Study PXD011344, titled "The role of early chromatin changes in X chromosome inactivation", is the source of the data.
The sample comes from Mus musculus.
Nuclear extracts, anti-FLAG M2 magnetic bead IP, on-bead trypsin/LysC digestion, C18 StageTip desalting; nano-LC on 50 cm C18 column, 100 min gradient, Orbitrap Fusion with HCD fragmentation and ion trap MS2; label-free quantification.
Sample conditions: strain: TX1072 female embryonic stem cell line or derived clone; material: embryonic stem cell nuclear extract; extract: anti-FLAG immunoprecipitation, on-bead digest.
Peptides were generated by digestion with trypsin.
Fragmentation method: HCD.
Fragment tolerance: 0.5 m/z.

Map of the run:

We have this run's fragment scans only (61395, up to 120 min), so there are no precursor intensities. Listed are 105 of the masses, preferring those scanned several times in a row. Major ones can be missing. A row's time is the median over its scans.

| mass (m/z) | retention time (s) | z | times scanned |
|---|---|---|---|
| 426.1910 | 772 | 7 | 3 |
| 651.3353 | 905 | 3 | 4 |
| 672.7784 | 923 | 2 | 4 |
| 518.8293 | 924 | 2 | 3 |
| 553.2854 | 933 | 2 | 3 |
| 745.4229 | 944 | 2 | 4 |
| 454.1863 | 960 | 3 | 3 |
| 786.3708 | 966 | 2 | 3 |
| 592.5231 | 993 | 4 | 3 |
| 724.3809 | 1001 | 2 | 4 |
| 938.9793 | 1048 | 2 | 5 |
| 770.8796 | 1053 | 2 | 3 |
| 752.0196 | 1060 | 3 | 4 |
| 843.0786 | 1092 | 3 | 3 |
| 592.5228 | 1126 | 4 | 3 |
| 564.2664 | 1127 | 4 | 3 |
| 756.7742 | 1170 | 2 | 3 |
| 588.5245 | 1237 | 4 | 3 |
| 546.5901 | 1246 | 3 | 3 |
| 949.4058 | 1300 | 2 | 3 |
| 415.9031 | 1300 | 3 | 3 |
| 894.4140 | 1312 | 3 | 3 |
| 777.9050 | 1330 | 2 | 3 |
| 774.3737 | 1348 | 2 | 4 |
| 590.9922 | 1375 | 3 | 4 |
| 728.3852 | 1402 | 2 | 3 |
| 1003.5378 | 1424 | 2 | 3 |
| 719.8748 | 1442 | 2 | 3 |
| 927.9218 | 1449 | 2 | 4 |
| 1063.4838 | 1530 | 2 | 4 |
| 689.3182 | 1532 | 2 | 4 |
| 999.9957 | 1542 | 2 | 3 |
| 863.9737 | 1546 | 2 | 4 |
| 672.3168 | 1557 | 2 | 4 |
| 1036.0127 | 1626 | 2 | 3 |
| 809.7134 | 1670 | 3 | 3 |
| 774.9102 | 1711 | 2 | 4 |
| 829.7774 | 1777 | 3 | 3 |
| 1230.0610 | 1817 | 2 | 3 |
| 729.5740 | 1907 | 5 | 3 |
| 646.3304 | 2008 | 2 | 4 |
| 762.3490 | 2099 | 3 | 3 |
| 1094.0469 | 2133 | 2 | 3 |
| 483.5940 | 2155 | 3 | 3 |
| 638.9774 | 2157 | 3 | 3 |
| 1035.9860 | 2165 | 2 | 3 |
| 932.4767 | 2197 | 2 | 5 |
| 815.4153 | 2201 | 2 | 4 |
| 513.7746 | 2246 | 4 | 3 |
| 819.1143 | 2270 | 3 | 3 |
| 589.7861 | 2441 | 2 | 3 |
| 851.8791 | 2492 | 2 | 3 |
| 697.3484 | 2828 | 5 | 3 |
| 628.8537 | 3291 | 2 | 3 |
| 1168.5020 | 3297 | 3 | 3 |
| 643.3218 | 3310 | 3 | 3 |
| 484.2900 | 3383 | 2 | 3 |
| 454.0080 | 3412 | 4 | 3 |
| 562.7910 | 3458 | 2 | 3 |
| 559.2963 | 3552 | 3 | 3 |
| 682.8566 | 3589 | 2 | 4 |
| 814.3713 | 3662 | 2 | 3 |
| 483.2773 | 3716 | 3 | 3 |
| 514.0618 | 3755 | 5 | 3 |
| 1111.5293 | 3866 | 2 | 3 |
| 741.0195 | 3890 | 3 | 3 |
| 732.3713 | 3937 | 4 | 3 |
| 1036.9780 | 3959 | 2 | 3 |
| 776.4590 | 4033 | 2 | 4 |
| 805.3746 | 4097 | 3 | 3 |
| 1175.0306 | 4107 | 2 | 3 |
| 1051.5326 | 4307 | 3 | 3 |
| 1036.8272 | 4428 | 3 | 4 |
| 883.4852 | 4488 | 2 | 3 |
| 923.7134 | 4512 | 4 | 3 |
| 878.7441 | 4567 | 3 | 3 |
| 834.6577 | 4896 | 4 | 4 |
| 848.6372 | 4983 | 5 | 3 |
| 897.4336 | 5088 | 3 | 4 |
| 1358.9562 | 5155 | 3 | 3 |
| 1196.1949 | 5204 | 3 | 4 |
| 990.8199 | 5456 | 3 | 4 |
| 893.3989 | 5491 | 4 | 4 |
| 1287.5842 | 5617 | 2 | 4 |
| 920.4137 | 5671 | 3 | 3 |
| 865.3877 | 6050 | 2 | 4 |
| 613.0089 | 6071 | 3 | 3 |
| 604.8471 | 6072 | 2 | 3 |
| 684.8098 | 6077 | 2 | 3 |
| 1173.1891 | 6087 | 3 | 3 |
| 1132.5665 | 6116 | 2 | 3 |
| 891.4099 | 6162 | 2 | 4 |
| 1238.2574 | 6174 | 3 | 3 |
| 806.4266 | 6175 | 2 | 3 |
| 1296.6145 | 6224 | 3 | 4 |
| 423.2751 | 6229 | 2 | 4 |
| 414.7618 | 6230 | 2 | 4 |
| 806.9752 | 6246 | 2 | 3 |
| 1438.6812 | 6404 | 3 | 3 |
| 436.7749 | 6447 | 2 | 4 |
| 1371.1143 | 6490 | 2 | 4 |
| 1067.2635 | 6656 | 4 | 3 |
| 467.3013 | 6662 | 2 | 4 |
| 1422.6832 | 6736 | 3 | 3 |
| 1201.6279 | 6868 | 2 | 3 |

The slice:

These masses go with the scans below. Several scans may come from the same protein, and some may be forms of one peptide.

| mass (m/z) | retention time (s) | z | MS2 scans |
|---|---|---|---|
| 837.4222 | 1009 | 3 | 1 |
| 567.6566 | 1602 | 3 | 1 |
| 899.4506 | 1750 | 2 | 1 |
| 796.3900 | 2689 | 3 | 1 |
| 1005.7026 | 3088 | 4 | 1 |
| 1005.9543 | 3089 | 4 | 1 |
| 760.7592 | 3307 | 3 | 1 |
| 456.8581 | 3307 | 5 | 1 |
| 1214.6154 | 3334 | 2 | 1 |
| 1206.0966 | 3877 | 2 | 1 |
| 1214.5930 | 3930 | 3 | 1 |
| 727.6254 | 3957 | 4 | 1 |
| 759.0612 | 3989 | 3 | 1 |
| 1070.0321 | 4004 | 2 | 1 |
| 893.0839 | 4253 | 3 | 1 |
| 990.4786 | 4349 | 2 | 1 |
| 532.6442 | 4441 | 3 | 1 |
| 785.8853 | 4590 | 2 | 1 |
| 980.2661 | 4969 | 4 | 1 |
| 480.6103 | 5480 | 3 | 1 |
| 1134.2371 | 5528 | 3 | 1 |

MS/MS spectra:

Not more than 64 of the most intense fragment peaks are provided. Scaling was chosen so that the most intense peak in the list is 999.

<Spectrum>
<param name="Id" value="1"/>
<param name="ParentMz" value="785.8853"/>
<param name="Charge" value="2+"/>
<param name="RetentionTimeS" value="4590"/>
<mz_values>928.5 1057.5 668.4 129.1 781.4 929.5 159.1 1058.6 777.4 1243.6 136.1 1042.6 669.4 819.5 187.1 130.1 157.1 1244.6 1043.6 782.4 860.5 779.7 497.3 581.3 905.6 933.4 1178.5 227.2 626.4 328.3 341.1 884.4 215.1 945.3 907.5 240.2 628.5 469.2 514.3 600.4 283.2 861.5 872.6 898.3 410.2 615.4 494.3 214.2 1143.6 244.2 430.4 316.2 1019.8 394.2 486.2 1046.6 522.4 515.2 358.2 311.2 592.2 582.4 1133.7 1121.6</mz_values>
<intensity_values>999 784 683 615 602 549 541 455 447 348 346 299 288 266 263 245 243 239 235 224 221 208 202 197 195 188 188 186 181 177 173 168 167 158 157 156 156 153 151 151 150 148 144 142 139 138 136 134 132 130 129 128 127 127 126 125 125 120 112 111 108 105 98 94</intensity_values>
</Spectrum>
Ranked matches:
#1 GVGNWEFISSATFR 0.99
Source protein: Centrosome-associated protein ALMS1 (Alms1, Q8K4E0)
Peak assignments:
y4: 494.3
y5 +S: 581.3
y6 +S: 668.4
y7 +I: 781.4
y8 +F: 928.5
y9 +E: 1057.5
y10 +W: 1243.6
b2 +GV: 157.1
b3 +G: 214.2
b4 +N: 328.3
b5 +W: 514.3
b4-NH3: 311.2
b5-NH3: 497.3
b6-NH3: 626.4
a2: 129.1
a5: 486.2
a6: 615.4
W immonium: 159.1
y6 isotope: 669.4
y7 isotope: 782.4
y8 isotope: 929.5
y9 isotope: 1058.6
y10 isotope: 1244.6

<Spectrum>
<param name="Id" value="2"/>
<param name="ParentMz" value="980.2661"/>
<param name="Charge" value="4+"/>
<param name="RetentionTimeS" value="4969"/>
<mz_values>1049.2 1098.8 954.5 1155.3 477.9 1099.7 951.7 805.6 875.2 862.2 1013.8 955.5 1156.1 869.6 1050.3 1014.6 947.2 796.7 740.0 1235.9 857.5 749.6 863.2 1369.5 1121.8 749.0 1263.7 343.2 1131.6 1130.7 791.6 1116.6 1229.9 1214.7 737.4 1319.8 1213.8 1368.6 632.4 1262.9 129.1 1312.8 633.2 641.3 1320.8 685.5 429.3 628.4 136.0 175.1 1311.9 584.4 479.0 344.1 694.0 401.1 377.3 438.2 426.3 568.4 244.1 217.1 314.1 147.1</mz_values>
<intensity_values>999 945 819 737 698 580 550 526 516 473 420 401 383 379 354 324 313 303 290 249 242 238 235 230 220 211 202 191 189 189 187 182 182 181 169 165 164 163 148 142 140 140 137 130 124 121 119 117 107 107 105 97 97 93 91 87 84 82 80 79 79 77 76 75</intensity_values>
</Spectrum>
Ranked matches:
#1 KDVPPSINTTNIDTLLVATDQTERIVEPPENIQEK 0.99
Source protein: CCR4-NOT transcription complex subunit 1 (Cnot1, Q6ZQ08)
Peak assignments:
y1 +K: 147.1
y7: 857.5
y7++: 429.3
y8 +P: 954.5
y8++: 477.9
y17++: 1013.8
y18++ +A: 1049.2
y19++ +V: 1098.8
y20++ +L: 1155.3
y23++ +DTL: 1319.8
b2 +KD: 244.1
b3 +V: 343.2
b7: 737.4
b8++ +N: 426.3
b11++ +TTN: 584.4
b12++ +I: 641.3
b14++ +DT: 749.0
b15++ +L: 805.6
b16++ +L: 862.2
b18++ +VA: 947.2
b24+++: 875.2
b25++ +I: 1368.6
y1-H2O: 129.1
b12-NH3: 1263.7
y8 isotope: 955.5

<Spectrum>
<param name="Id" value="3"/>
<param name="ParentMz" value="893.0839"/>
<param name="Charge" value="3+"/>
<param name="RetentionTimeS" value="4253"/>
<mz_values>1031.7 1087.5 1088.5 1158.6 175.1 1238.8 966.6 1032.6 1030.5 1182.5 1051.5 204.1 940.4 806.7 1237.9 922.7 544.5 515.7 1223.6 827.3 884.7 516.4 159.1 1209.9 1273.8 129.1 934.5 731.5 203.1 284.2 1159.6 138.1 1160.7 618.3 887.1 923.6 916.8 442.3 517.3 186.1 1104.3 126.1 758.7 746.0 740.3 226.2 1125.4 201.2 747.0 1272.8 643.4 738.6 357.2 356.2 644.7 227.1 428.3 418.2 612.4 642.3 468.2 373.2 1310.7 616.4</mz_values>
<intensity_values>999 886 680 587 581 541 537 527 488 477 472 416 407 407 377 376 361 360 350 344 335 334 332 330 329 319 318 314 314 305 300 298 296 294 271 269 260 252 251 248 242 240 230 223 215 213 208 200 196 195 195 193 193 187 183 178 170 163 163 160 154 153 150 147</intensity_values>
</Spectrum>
Ranked matches: no peptide assigned

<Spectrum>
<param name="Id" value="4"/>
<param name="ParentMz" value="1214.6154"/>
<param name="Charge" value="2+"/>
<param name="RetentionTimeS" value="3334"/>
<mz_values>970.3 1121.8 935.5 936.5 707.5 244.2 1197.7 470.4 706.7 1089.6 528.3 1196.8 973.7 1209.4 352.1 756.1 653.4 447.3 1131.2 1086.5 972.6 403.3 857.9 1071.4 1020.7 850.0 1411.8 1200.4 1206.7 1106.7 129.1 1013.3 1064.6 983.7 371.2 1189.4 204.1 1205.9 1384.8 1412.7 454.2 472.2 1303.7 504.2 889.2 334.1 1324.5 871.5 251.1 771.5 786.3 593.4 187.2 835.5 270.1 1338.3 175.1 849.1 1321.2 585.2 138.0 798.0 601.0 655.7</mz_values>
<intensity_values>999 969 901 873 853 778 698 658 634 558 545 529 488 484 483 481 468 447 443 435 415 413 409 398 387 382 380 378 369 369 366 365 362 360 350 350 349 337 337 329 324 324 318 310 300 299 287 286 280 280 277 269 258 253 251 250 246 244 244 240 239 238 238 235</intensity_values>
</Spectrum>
Ranked matches:
#1 ADTTTPTTIDPIHEPPSLAPEPK 0.90
Source protein: Bromodomain-containing protein 4 (Brd4, Q9ESU6)
Peak assignments:
y2 +PK: 244.2
y4 +PE: 470.4
y9: 935.5
y10 +E: 1064.6
y13 +PIH: 1411.8
y13++: 706.7
y18++: 970.3
y19++ +T: 1020.7
y21++ +TT: 1121.8
b2 +AD: 187.2
y1-H2O: 129.1
b3-H2O: 270.1
b4-H2O: 371.2
b5-H2O: 472.2
b8-H2O: 771.5
b16-H2O++: 835.5
parent-H2O++: 1205.9
y13 isotope: 1412.7

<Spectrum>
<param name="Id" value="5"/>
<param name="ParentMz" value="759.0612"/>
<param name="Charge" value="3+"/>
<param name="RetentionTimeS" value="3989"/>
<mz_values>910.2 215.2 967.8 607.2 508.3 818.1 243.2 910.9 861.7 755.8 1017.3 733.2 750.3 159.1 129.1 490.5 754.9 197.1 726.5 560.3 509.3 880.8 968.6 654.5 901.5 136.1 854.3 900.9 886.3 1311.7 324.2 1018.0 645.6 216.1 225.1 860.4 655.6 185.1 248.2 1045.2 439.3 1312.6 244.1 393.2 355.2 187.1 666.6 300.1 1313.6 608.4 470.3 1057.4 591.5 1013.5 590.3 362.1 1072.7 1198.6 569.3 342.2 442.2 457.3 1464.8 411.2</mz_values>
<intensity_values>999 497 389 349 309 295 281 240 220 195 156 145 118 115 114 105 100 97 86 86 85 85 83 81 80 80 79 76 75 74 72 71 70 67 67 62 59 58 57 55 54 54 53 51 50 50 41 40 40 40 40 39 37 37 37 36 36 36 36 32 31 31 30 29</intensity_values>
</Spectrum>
Ranked matches:
#1 ELVDPSGLSEEQLKEIPYTK 0.99
Source protein: Band 4.1-like protein 4A (Epb41l4a, P52963)
Peak assignments:
y2 +TK: 248.2
y3 +Y: 411.2
y4 +P: 508.3
y6 +EI: 750.3
y9++ +QLK: 560.3
y12 +SEE: 1464.8
y12++: 733.2
y14++ +GL: 818.1
y15++ +S: 861.7
y16++ +P: 910.2
y16+++: 607.2
y17++ +D: 967.8
y18++ +V: 1017.3
b2 +EL: 243.2
b3 +V: 342.2
b4 +D: 457.3
y1-H2O: 129.1
y3-H2O: 393.2
y7-H2O: 860.4
y16-H2O++: 900.9
b2-H2O: 225.1
b3-H2O: 324.2
b4-H2O: 439.3
a2: 215.2
Y immonium: 136.1
y4 isotope: 509.3

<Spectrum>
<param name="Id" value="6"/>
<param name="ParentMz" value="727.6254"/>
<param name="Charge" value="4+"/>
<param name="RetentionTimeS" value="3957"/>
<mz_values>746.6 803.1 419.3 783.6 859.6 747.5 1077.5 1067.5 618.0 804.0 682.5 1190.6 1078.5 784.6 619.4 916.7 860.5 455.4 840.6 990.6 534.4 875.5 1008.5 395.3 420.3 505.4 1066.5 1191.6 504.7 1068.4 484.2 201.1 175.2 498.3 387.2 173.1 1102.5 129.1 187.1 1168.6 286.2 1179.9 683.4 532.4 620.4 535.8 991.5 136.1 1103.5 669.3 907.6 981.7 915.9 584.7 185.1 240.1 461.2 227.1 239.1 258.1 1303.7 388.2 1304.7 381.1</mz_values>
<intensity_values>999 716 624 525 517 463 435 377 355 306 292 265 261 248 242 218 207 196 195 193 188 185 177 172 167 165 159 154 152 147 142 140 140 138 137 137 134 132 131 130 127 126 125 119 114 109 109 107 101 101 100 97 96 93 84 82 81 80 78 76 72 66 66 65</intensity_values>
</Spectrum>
Ranked matches:
#1 THRPPQSGFPEEQLLLSDQQSLPFR 0.99
Source protein: Sentrin-specific protease 1 (Senp1, P59110)
Peak assignments:
y1 +R: 175.2
y3 +PF: 419.3
y4 +L: 532.4
y5 +S: 619.4
y7 +QQ: 875.5
y8 +D: 990.6
y9 +S: 1077.5
y10 +L: 1190.6
y11 +L: 1303.7
b2 +TH: 239.1
b3 +R: 395.3
b9: 1008.5
b9++: 504.7
b11++ +PE: 618.0
b12++ +E: 682.5
b13++ +Q: 746.6
b14++ +L: 803.1
b14+++: 535.8
b15++ +L: 859.6
b16++ +L: 915.9
y3 isotope: 420.3
y5 isotope: 620.4
y9 isotope: 1078.5
y10 isotope: 1191.6
y11 isotope: 1304.7

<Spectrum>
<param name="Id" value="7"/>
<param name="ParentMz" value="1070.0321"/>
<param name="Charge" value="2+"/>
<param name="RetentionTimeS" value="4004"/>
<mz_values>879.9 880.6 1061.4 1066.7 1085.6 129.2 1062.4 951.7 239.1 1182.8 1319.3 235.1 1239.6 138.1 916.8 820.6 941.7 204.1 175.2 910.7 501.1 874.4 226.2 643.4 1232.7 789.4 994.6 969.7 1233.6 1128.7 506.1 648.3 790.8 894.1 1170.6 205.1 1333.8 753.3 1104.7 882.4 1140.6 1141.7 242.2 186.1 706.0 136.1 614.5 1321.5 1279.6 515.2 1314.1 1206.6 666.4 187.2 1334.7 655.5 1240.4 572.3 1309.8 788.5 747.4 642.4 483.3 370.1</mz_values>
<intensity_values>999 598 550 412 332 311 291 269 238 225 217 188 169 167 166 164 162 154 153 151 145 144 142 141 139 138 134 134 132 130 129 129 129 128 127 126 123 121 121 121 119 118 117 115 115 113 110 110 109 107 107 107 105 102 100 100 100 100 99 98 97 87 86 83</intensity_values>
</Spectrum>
Ranked matches:
#1 HTMMFSATFPKEIQMLAR 0.99
Source protein: ATP-dependent RNA helicase DDX3X (Ddx3x, Q62167) (or a close relative)
Peak assignments:
y1 +R: 175.2
y9: 1085.6
y10 +F: 1232.7
y11 +T: 1333.8
b2 +HT: 239.1
b3 +M: 370.1
b4 +M: 501.1
b5 +F: 648.3
b11: 1279.6
parent-H2O++: 1061.4
y10 isotope: 1233.6
y11 isotope: 1334.7

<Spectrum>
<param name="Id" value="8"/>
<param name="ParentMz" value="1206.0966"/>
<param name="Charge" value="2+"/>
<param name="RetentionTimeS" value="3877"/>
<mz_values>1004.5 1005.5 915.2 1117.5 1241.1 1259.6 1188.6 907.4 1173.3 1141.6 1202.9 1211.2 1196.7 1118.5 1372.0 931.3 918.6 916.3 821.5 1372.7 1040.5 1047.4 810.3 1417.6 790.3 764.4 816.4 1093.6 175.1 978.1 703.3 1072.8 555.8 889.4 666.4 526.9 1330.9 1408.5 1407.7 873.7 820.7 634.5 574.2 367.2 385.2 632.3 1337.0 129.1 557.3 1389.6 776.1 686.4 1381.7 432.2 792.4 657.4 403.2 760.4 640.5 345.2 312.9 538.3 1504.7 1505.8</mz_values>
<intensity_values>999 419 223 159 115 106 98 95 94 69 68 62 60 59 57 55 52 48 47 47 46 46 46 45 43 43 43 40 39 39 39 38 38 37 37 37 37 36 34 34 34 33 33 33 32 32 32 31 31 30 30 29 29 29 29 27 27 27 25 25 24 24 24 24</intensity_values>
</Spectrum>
Ranked matches:
#1 VSSSSGSPAFSSAAALPPGSYASLGR 0.99
Source protein: CLIP-associating protein 1 (Clasp1, Q80TV8)
Peak assignments:
y1 +R: 175.1
y3 +LG: 345.2
y4 +S: 432.2
y6 +YA: 666.4
y8 +GS: 810.3
y10 +PP: 1004.5
y11 +L: 1117.5
y12 +A: 1188.6
y13 +A: 1259.6
y15 +SA: 1417.6
b9: 760.4
b16: 1407.7
y8-H2O: 792.4
b7-H2O: 574.2
b16-H2O: 1389.6
y9 or b10: 907.4
y10 isotope: 1005.5
y11 isotope: 1118.5

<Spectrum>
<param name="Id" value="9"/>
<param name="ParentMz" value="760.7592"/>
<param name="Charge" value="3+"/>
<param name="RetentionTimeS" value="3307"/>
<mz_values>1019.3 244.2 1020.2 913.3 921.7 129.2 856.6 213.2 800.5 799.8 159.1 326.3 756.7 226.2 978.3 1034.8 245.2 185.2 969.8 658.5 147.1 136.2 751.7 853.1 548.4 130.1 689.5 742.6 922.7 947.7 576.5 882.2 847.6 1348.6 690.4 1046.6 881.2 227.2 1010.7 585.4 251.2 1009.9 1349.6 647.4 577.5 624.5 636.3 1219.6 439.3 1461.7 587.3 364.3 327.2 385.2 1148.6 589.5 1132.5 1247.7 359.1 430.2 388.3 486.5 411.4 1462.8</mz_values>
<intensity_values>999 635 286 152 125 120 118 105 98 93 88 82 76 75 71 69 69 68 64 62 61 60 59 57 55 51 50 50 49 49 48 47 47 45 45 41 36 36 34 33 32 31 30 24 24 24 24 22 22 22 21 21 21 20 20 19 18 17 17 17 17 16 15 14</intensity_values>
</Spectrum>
Ranked matches:
#1 VLLLHLEEGKDLEYRLDPK 0.99
Source protein: Unconventional myosin-Va (Myo5a, Q99104)
Peak assignments:
y1 +K: 147.1
y2 +P: 244.2
y9: 1148.6
y14++: 853.1
y15++ +H: 921.7
y16++ +L: 978.3
y17++ +L: 1034.8
b2 +VL: 213.2
b3 +L: 326.3
b4 +L: 439.3
b5 +H: 576.5
b6 +L: 689.5
b8 +EE: 947.7
b11 +GKD: 1247.7
b11++: 624.5
b17++: 1019.3
y1-H2O: 129.2
y2-H2O: 226.2
y11-H2O++: 658.5
b7-H2O: 800.5
a2: 185.2
a5: 548.4
Y immonium: 136.2
b5 isotope: 577.5

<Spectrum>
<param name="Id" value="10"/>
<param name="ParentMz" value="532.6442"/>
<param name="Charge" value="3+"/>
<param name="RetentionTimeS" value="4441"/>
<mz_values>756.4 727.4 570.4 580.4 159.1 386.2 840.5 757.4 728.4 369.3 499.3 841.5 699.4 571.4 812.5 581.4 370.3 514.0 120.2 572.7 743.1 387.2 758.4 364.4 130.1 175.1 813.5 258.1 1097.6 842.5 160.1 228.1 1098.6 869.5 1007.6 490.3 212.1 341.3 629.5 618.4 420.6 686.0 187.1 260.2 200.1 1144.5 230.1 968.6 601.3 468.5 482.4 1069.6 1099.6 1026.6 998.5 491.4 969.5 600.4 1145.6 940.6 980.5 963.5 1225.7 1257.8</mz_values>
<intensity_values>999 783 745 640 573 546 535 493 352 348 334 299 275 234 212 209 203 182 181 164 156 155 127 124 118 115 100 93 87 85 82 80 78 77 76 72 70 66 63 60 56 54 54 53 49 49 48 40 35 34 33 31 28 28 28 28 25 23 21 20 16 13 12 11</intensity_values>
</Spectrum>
Ranked matches:
#1 RLVPNFLWAIPNR 0.99
Source protein: Protein BEX4 (Bex4, Q9CWT2)
Peak assignments:
y1 +R: 175.1
y3 +PN: 386.2
y4 +I: 499.3
y5 +A: 570.4
y6 +W: 756.4
y7 +L: 869.5
b3 +RLV: 369.3
b5 +PN: 580.4
b6 +F: 727.4
b6++: 364.4
b7 +L: 840.5
b8 +W: 1026.6
b8++: 514.0
b9 +A: 1097.6
y4-NH3: 482.4
a3: 341.3
a6: 699.4
a7: 812.5
F immonium: 120.2
W immonium: 159.1
y3 isotope: 387.2
y5 isotope: 571.4
b5 isotope: 581.4
b6 isotope: 728.4
y6 isotope: 757.4
b7 isotope: 841.5

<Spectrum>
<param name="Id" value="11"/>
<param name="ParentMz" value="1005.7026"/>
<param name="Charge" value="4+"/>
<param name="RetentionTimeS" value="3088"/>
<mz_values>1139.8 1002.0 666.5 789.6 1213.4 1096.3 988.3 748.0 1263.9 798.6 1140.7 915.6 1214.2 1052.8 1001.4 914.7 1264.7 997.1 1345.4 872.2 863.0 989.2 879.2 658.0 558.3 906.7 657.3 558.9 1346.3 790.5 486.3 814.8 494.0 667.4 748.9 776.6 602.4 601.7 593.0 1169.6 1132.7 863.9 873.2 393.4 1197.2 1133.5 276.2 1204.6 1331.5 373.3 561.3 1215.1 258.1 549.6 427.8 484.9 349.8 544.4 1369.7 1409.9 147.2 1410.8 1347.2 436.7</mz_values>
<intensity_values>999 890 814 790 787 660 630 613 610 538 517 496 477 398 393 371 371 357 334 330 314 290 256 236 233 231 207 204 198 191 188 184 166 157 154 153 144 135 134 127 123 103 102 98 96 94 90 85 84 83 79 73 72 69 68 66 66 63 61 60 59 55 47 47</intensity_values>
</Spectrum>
Ranked matches:
#1 RTDSTHSSNESEYTFSSEFAETEDIAPRTEEPIEK 0.99
Source protein: Unconventional myosin-Va (Myo5a, Q99104)
Peak assignments:
y1 +K: 147.2
y2 +E: 276.2
y4 +PI: 486.3
y8: 1001.4
y10 +AP: 1169.6
y14++: 814.8
y15++ +E: 879.2
y17++ +FA: 988.3
y18++ +E: 1052.8
y19++ +S: 1096.3
y20++ +S: 1139.8
y21++ +F: 1213.4
y22++ +T: 1263.9
y23++ +Y: 1345.4
y24++ +E: 1409.9
b3 +RTD: 373.3
b5 +ST: 561.3
b6++ +H: 349.8
b7++ +S: 393.4
b8 +S: 872.2
b8++: 436.7
b9++ +N: 494.0
b10++ +E: 558.3
b11++ +S: 601.7
b12 +E: 1331.5
b12++: 666.5
b13++ +Y: 748.0
b16++ +TFS: 915.6
b20++: 1132.7
b21++ +E: 1197.2
b24++ +TED: 1369.7
b21+++ or b14++: 798.6
y21-NH3++ or y21-H2O++: 1204.6
b8 isotope: 873.2

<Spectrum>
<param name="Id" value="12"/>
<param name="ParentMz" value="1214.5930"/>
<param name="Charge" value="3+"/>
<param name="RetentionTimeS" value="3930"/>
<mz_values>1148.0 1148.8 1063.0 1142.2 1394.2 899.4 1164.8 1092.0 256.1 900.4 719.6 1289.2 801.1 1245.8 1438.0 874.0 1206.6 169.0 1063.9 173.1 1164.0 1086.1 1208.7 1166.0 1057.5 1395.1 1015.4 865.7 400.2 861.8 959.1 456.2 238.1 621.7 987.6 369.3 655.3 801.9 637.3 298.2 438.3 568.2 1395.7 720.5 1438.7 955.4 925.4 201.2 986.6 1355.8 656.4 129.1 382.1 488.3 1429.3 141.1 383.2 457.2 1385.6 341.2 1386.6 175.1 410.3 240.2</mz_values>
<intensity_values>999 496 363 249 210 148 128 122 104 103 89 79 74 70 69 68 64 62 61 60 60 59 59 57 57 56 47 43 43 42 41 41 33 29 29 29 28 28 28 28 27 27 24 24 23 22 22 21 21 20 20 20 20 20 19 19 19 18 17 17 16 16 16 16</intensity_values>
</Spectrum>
Ranked matches:
#1 SLPASPSQSPLSSNNSNGSVEYPVKVDGPWAQQ[Deamidated]GR 0.20
#2 SLPASPSQSPLSSNNSNGSVEYPVKVDGPWAQ[Deamidated]QGR 0.20
#3 SLPASPSQSPLSSNNSN[Deamidated]GSVEYPVKVDGPWAQQGR 0.15
The site of the modification is ambiguous.
Source protein: Zinc finger protein 217 (Zfp217, Q3U0X6), if the peptide is right
Peak assignments (first sequence):
y1 +R: 175.1
y9: 1015.4
y13: 1438.7
y18++: 987.6
y23++: 1245.8
y24++ +S: 1289.2
y26++ +PL: 1394.2
y27++ +S: 1438.0
y30+++ +PSQ: 1063.0
y31+++ +S: 1092.0
y33+++ +PA: 1148.0
b2 +SL: 201.2
b3 +P: 298.2
b4 +A: 369.3
b5 +S: 456.2
b5-H2O: 438.3
a2: 173.1
y13++ or y20-H2O+++: 719.6
b23-H2O++ or y33-H2O+++: 1142.2
parent-H2O+++: 1208.7

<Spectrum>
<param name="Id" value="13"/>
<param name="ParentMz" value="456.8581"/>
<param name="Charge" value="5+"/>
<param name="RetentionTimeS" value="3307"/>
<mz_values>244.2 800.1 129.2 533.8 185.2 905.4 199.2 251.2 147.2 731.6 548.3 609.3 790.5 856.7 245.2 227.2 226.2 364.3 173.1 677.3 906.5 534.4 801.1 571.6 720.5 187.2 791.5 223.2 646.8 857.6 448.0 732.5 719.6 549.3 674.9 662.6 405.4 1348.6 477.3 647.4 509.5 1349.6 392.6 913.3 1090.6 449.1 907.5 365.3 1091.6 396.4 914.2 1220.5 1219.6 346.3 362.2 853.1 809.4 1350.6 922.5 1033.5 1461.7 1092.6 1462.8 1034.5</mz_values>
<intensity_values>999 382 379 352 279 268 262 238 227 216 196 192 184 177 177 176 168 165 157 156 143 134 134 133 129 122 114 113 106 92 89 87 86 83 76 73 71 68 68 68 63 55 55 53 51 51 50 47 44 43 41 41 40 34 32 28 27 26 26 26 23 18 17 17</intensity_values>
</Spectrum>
The same neutral mass as scan 9, at another charge and at about the same time. The peaks in common include that scan's y1, y2 and y14++.
Ranked matches:
#1 VLLLHLEEGKDLEYRLDPK 0.99
Source protein: Unconventional myosin-Va (Myo5a, Q99104)
Peak assignments:
y1 +K: 147.2
y2 +P: 244.2
y6++: 396.4
y8 +LE: 1033.5
y12: 1462.8
y14++ +LE: 853.1
b15++: 905.4
y1-H2O: 129.2
y2-H2O: 226.2
y2-NH3: 227.2
a2: 185.2
a5: 548.3
a7: 790.5
y8 isotope: 1034.5

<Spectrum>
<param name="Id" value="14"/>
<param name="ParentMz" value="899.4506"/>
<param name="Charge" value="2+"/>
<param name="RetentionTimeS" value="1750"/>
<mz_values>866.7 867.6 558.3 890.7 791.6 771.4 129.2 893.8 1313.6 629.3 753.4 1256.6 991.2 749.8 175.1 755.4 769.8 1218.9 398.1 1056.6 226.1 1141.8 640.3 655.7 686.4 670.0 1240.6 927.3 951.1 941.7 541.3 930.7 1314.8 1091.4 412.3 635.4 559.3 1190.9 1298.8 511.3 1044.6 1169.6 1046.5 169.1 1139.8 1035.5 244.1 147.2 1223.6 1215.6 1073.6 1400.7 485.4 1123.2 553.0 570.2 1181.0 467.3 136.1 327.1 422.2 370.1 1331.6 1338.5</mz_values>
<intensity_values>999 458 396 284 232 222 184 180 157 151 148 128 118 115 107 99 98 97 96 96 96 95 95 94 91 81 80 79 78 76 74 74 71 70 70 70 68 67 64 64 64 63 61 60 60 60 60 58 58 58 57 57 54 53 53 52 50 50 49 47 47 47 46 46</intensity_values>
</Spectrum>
Ranked matches:
#1 APQTSGPDNSTLAPSNLK 0.99
Source protein: Zinc finger protein 217 (Zfp217, Q3U0X6)
Peak assignments:
y1 +K: 147.2
y5: 558.3
y6 +A: 629.3
y10: 1044.6
y12 +PD: 1256.6
y13 +G: 1313.6
y14 +S: 1400.7
b2 +AP: 169.1
b4 +QT: 398.1
b11: 1056.6
b12 +L: 1169.6
b13 +A: 1240.6
y1-H2O: 129.2
y5-NH3: 541.3
b5-H2O: 467.3
b13-NH3: 1223.6
a4: 370.1
parent-H2O++: 890.7
y5 isotope: 559.3
y13 isotope: 1314.8

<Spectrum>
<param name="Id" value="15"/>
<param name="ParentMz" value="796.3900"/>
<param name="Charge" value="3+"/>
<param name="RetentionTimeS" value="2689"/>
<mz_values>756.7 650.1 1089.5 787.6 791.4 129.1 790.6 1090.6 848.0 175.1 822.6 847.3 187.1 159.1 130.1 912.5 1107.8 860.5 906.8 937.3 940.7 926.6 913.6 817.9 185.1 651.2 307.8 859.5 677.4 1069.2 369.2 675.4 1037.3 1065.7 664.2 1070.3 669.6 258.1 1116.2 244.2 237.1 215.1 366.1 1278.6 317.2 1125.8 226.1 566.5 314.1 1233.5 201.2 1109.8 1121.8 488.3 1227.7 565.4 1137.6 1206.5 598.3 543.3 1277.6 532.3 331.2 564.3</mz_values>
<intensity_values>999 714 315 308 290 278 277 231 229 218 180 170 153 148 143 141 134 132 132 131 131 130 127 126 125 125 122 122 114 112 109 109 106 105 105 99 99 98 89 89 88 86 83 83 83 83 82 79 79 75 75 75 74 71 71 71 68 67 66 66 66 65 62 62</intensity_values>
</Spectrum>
Ranked matches:
#1 TRQENDMVDSGPQWEAVLRR 0.99
Source protein: Band 4.1-like protein 4A (Epb41l4a, P52963)
Peak assignments:
y1 +R: 175.1
y2 +R: 331.2
y4 +VL: 543.3
y5++ +A: 307.8
y11++: 650.1
y13++ +VD: 756.7
y14++ +M: 822.6
y16++ +ND: 937.3
y18++ +QE: 1065.7
b9: 1089.5
b11 +SG: 1233.5
y2-NH3: 314.1
y7-NH3: 912.5
y9-NH3: 1137.6
b3-NH3: 369.2
b2 or b4++: 258.1
parent-H2O+++: 790.6
W immonium: 159.1
b9 isotope: 1090.6

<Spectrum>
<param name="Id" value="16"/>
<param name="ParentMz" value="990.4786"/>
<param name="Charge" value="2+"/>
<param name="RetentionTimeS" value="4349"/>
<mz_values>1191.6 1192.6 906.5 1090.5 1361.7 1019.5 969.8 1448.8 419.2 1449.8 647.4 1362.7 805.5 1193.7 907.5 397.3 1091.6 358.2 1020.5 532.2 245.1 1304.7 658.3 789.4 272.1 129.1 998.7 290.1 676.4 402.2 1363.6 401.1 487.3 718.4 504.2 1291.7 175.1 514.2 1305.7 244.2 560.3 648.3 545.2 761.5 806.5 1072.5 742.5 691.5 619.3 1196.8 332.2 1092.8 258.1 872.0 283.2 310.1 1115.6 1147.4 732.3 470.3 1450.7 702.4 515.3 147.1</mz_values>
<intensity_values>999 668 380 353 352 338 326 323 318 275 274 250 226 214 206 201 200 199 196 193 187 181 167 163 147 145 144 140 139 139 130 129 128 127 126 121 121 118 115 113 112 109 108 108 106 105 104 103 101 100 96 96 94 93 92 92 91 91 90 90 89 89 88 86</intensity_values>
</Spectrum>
Ranked matches:
#1 SSDELSGITALTSASYSYK 0.99
Source protein: Centrosome-associated protein ALMS1 (Alms1, Q8K4E0)
Peak assignments:
y2 +YK: 310.1
y3 +S: 397.3
y4 +Y: 560.3
y5 +S: 647.4
y6 +A: 718.4
y7 +S: 805.5
y8 +T: 906.5
y9 +L: 1019.5
y10 +A: 1090.5
y11 +T: 1191.6
y12 +I: 1304.7
y13 +G: 1361.7
y14 +S: 1448.8
b2 +SS: 175.1
b3 +D: 290.1
b4 +E: 419.2
b5 +L: 532.2
b6 +S: 619.3
b7 +G: 676.4
b8 +I: 789.4
y1-H2O: 129.1
y10-H2O: 1072.5
b3-H2O: 272.1
b4-H2O: 401.1
b5-H2O: 514.2
b7-H2O: 658.3
a5: 504.2
y1 or a2: 147.1
y7 isotope: 806.5
y8 isotope: 907.5
y9 isotope: 1020.5
y10 isotope: 1091.6
y11 isotope: 1192.6
y12 isotope: 1305.7
y13 isotope: 1362.7
y14 isotope: 1449.8

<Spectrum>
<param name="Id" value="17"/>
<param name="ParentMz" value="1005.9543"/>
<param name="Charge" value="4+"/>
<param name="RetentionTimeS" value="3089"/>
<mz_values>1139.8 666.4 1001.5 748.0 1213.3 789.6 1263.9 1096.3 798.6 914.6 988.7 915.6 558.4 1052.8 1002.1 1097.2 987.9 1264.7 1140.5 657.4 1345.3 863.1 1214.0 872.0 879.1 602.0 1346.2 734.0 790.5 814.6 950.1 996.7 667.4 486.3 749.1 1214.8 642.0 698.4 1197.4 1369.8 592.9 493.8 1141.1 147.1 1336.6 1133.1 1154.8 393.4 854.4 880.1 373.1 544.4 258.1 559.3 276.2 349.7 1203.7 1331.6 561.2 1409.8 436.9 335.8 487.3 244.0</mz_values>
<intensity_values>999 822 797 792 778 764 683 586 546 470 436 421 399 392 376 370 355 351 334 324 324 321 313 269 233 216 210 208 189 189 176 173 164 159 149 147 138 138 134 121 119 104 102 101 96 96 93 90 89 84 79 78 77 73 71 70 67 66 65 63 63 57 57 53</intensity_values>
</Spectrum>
Ranked matches:
#1 RTDSTHSSNESEYTFSSEFAETEDIAPRTEEPIEK at M+1 0.90
Source protein: Unconventional myosin-Va (Myo5a, Q99104)
Peak assignments:
y1 +K: 147.1
y2 +E: 276.2
y4 +PI: 486.3
y4++: 244.0
y11++: 642.0
y14++ +TED: 814.6
y15++ +E: 879.1
y16++ +A: 914.6
y17++ +F: 987.9
y18++ +E: 1052.8
y19++ +S: 1096.3
y20++ +S: 1139.8
y21++ +F: 1213.3
y22++ +T: 1263.9
y23++ +Y: 1345.3
y24++ +E: 1409.8
b3 +RTD: 373.1
b5 +ST: 561.2
b6 +H: 698.4
b6++: 349.7
b7++ +S: 393.4
b8++ +S: 436.9
b9++ +N: 493.8
b10++ +E: 558.4
b11++ +S: 602.0
b12 +E: 1331.6
b12++: 666.4
b13++ +Y: 748.0
b15++ +TF: 872.0
b21++: 1197.4
b24++ +TED: 1369.8
b5-NH3: 544.4
b8-H2O: 854.4
b17-H2O++: 950.1
b14++ or b21+++: 798.6
y4 isotope: 487.3

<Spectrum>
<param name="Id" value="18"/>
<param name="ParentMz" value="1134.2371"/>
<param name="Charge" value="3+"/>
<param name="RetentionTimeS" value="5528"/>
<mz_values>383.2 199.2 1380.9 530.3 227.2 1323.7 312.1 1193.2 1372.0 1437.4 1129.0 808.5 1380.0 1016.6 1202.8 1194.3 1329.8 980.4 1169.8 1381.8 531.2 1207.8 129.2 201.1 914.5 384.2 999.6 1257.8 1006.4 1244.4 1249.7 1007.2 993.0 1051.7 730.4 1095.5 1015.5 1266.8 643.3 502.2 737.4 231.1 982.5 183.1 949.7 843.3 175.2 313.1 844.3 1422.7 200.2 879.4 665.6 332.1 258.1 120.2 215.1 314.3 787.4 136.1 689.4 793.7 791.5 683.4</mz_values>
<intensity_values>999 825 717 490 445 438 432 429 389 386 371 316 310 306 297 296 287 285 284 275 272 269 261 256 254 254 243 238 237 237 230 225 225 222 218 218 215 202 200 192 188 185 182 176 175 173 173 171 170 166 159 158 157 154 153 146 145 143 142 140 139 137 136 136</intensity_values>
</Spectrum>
Ranked matches: no reliable match

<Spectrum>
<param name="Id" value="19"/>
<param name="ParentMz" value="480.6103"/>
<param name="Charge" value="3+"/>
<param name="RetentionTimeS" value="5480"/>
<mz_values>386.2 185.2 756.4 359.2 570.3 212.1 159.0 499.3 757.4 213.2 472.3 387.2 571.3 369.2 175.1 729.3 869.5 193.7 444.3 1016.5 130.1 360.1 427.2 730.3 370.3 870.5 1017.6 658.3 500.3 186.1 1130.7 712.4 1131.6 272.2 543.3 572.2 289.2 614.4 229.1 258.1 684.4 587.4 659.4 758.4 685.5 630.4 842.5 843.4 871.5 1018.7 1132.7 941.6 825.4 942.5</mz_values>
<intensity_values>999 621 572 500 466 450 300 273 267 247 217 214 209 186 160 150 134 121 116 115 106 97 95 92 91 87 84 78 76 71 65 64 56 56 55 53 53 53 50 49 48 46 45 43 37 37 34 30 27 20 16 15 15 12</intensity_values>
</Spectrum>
Compared with scan 10, this peptide measures about 156.10 Da lighter. Recurring here: scan 10's y1, y3, y4, y5, y6 and y7. Moved by the same mass: scan 10's b7 to 684.4 (b6 here), b9 to 941.6 (b8 here).
Ranked matches:
#1 LVPNFLWAIPNR 0.99
Source protein: Protein BEX4 (Bex4, Q9CWT2)
Peak assignments:
y1 +R: 175.1
y2 +N: 289.2
y3 +P: 386.2
y3++: 193.7
y4 +I: 499.3
y5 +A: 570.3
y6 +W: 756.4
y7 +L: 869.5
y8 +F: 1016.5
y9 +N: 1130.7
y10++ +P: 614.4
b6: 684.4
b8 +WA: 941.6
y2-NH3: 272.2
y3-NH3: 369.2
a2: 185.2
a5: 543.3
W immonium: 159.0
y3 isotope: 387.2
y4 isotope: 500.3
y6 isotope: 757.4
b8 isotope: 942.5
y8 isotope: 1017.6
y9 isotope: 1131.6

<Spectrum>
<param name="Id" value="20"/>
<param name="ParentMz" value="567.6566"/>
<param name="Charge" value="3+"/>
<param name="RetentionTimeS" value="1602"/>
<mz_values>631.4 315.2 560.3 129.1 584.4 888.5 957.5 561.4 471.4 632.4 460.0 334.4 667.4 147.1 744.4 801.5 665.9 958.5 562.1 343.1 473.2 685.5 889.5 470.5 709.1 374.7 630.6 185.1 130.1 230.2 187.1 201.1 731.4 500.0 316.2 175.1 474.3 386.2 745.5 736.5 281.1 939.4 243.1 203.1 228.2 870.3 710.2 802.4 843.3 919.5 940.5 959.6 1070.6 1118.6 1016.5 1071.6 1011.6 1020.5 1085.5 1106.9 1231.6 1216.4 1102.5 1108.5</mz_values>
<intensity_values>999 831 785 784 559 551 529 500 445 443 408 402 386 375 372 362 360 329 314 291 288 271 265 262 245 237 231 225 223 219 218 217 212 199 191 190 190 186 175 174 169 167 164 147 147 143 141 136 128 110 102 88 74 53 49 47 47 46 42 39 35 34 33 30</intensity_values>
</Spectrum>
Ranked matches:
#1 KAASLLTQSGLASSAPAK 0.99
Source protein: a variant or close relative of Ribosomal L1 domain-containing protein 1 (Rsl1d1, Q8BVY0)
Peak assignments:
y1 +K: 147.1
y3 +PA: 315.2
y4 +A: 386.2
y5 +S: 473.2
y6 +S: 560.3
y7 +A: 631.4
y8 +L: 744.4
y9 +G: 801.5
y10 +S: 888.5
y11 +Q: 1016.5
b5: 471.4
b6 +L: 584.4
b7 +T: 685.5
b7++: 343.1
b10 +QSG: 957.5
b11 +L: 1070.6
y1-H2O: 129.1
y2-NH3: 201.1
y11-H2O++: 500.0
b7-H2O: 667.4
a3: 243.1
y7 isotope: 632.4
y8 isotope: 745.5
y9 isotope: 802.4
y10 isotope: 889.5
b10 isotope: 958.5
b11 isotope: 1071.6

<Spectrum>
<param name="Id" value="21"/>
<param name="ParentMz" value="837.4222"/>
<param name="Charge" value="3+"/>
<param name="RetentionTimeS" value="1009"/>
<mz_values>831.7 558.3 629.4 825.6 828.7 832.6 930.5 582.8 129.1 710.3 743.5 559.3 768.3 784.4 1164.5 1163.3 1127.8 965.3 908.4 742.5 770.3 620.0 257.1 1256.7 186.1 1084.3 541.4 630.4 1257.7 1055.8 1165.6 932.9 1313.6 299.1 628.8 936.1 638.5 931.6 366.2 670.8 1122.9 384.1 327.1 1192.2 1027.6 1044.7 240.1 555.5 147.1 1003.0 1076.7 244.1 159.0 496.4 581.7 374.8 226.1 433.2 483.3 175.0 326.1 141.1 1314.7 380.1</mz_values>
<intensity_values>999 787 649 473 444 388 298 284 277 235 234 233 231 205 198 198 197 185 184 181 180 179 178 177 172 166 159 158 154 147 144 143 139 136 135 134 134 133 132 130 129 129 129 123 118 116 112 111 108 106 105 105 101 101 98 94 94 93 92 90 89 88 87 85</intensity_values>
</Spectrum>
Compared with scan 14, this peptide measures about 712.36 Da heavier. The peaks in common include that scan's y1, y5, y6, y10, y12 and y13.
Ranked matches:
#1 QGASGPSKAPQTSGPDNSTLAPSNLK 0.99
Source protein: Zinc finger protein 217 (Zfp217, Q3U0X6)
Peak assignments:
y1 +K: 147.1
y5: 558.3
y6 +A: 629.4
y7 +L: 742.5
y9 +ST: 930.5
y10 +N: 1044.7
y12 +PD: 1256.7
y13 +G: 1313.6
y21++: 1055.8
y22++ +G: 1084.3
y23++ +S: 1127.8
y24++ +A: 1163.3
b2 +QG: 186.1
b3 +A: 257.1
b9: 784.4
b3-NH3: 240.1
b4-H2O: 326.1
b4-NH3: 327.1
b18-H2O++: 825.6
y1-H2O or b3++: 129.1
parent-H2O+++: 831.7
y5 isotope: 559.3
y6 isotope: 630.4
y9 isotope: 931.6
y12 isotope: 1257.7
y13 isotope: 1314.7

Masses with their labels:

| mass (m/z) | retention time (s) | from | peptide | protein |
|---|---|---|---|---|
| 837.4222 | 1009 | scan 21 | QGASGPSKAPQTSGPDNSTLAPSNLK | Zfp217 |
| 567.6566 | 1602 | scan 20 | KAASLLTQSGLASSAPAK | a variant or close relative of Rsl1d1 |
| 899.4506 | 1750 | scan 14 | APQTSGPDNSTLAPSNLK | Zfp217 |
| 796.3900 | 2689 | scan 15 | TRQENDMVDSGPQWEAVLRR | Epb41l4a |
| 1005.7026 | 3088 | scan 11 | RTDSTHSSNESEYTFSSEFAETEDIAPRTEEPIEK | Myo5a |
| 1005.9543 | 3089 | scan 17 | RTDSTHSSNESEYTFSSEFAETEDIAPRTEEPIEK at M+1 | Myo5a |
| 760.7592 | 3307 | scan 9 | VLLLHLEEGKDLEYRLDPK | Myo5a |
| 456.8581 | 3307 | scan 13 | VLLLHLEEGKDLEYRLDPK | Myo5a |
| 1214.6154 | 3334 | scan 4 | ADTTTPTTIDPIHEPPSLAPEPK | Brd4 |
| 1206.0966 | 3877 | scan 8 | VSSSSGSPAFSSAAALPPGSYASLGR | Clasp1 |
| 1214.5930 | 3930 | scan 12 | SLPASPSQSPLSSNNSNGSVEYPVKVDGPWAQQ[Deamidated]GR (only a guess) | Zfp217, if the peptide is right |
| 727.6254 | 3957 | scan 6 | THRPPQSGFPEEQLLLSDQQSLPFR | Senp1 |
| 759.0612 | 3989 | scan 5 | ELVDPSGLSEEQLKEIPYTK | Epb41l4a |
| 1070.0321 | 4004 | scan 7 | HTMMFSATFPKEIQMLAR | Ddx3x (or a close relative) |
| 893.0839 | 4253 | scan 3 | unknown | - |
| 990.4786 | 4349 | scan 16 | SSDELSGITALTSASYSYK | Alms1 |
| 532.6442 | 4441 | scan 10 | RLVPNFLWAIPNR | Bex4 |
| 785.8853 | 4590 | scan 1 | GVGNWEFISSATFR | Alms1 |
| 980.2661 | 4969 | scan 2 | KDVPPSINTTNIDTLLVATDQTERIVEPPENIQEK | Cnot1 |
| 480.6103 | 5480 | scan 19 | LVPNFLWAIPNR | Bex4 |
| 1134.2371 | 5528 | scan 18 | unknown | - |

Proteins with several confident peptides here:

- Scans 1 and 16: 2 peptides of Centrosome-associated protein ALMS1 (Alms1, Q8K4E0). These scans cover residues 706-724 and 1506-1519 of its 3251 residues.
- Scans 5 and 15: 2 peptides of Band 4.1-like protein 4A (Epb41l4a, P52963). These scans cover residues 502-521 and 559-578 of its 686 residues.
- Scans 9, 11, 13 and 17: 2 peptides of Unconventional myosin-Va (Myo5a, Q99104). These scans cover residues 37-55 and 1112-1146 of its 1853 residues.
- Scans 10 and 19: 2 peptides of Protein BEX4 (Bex4, Q9CWT2). These scans cover residues 55-67 of its 118 residues.
- Scans 14 and 21: 2 peptides of Zinc finger protein 217 (Zfp217, Q3U0X6). These scans cover residues 788-813 of its 1041 residues. Scan 12 may belong here too.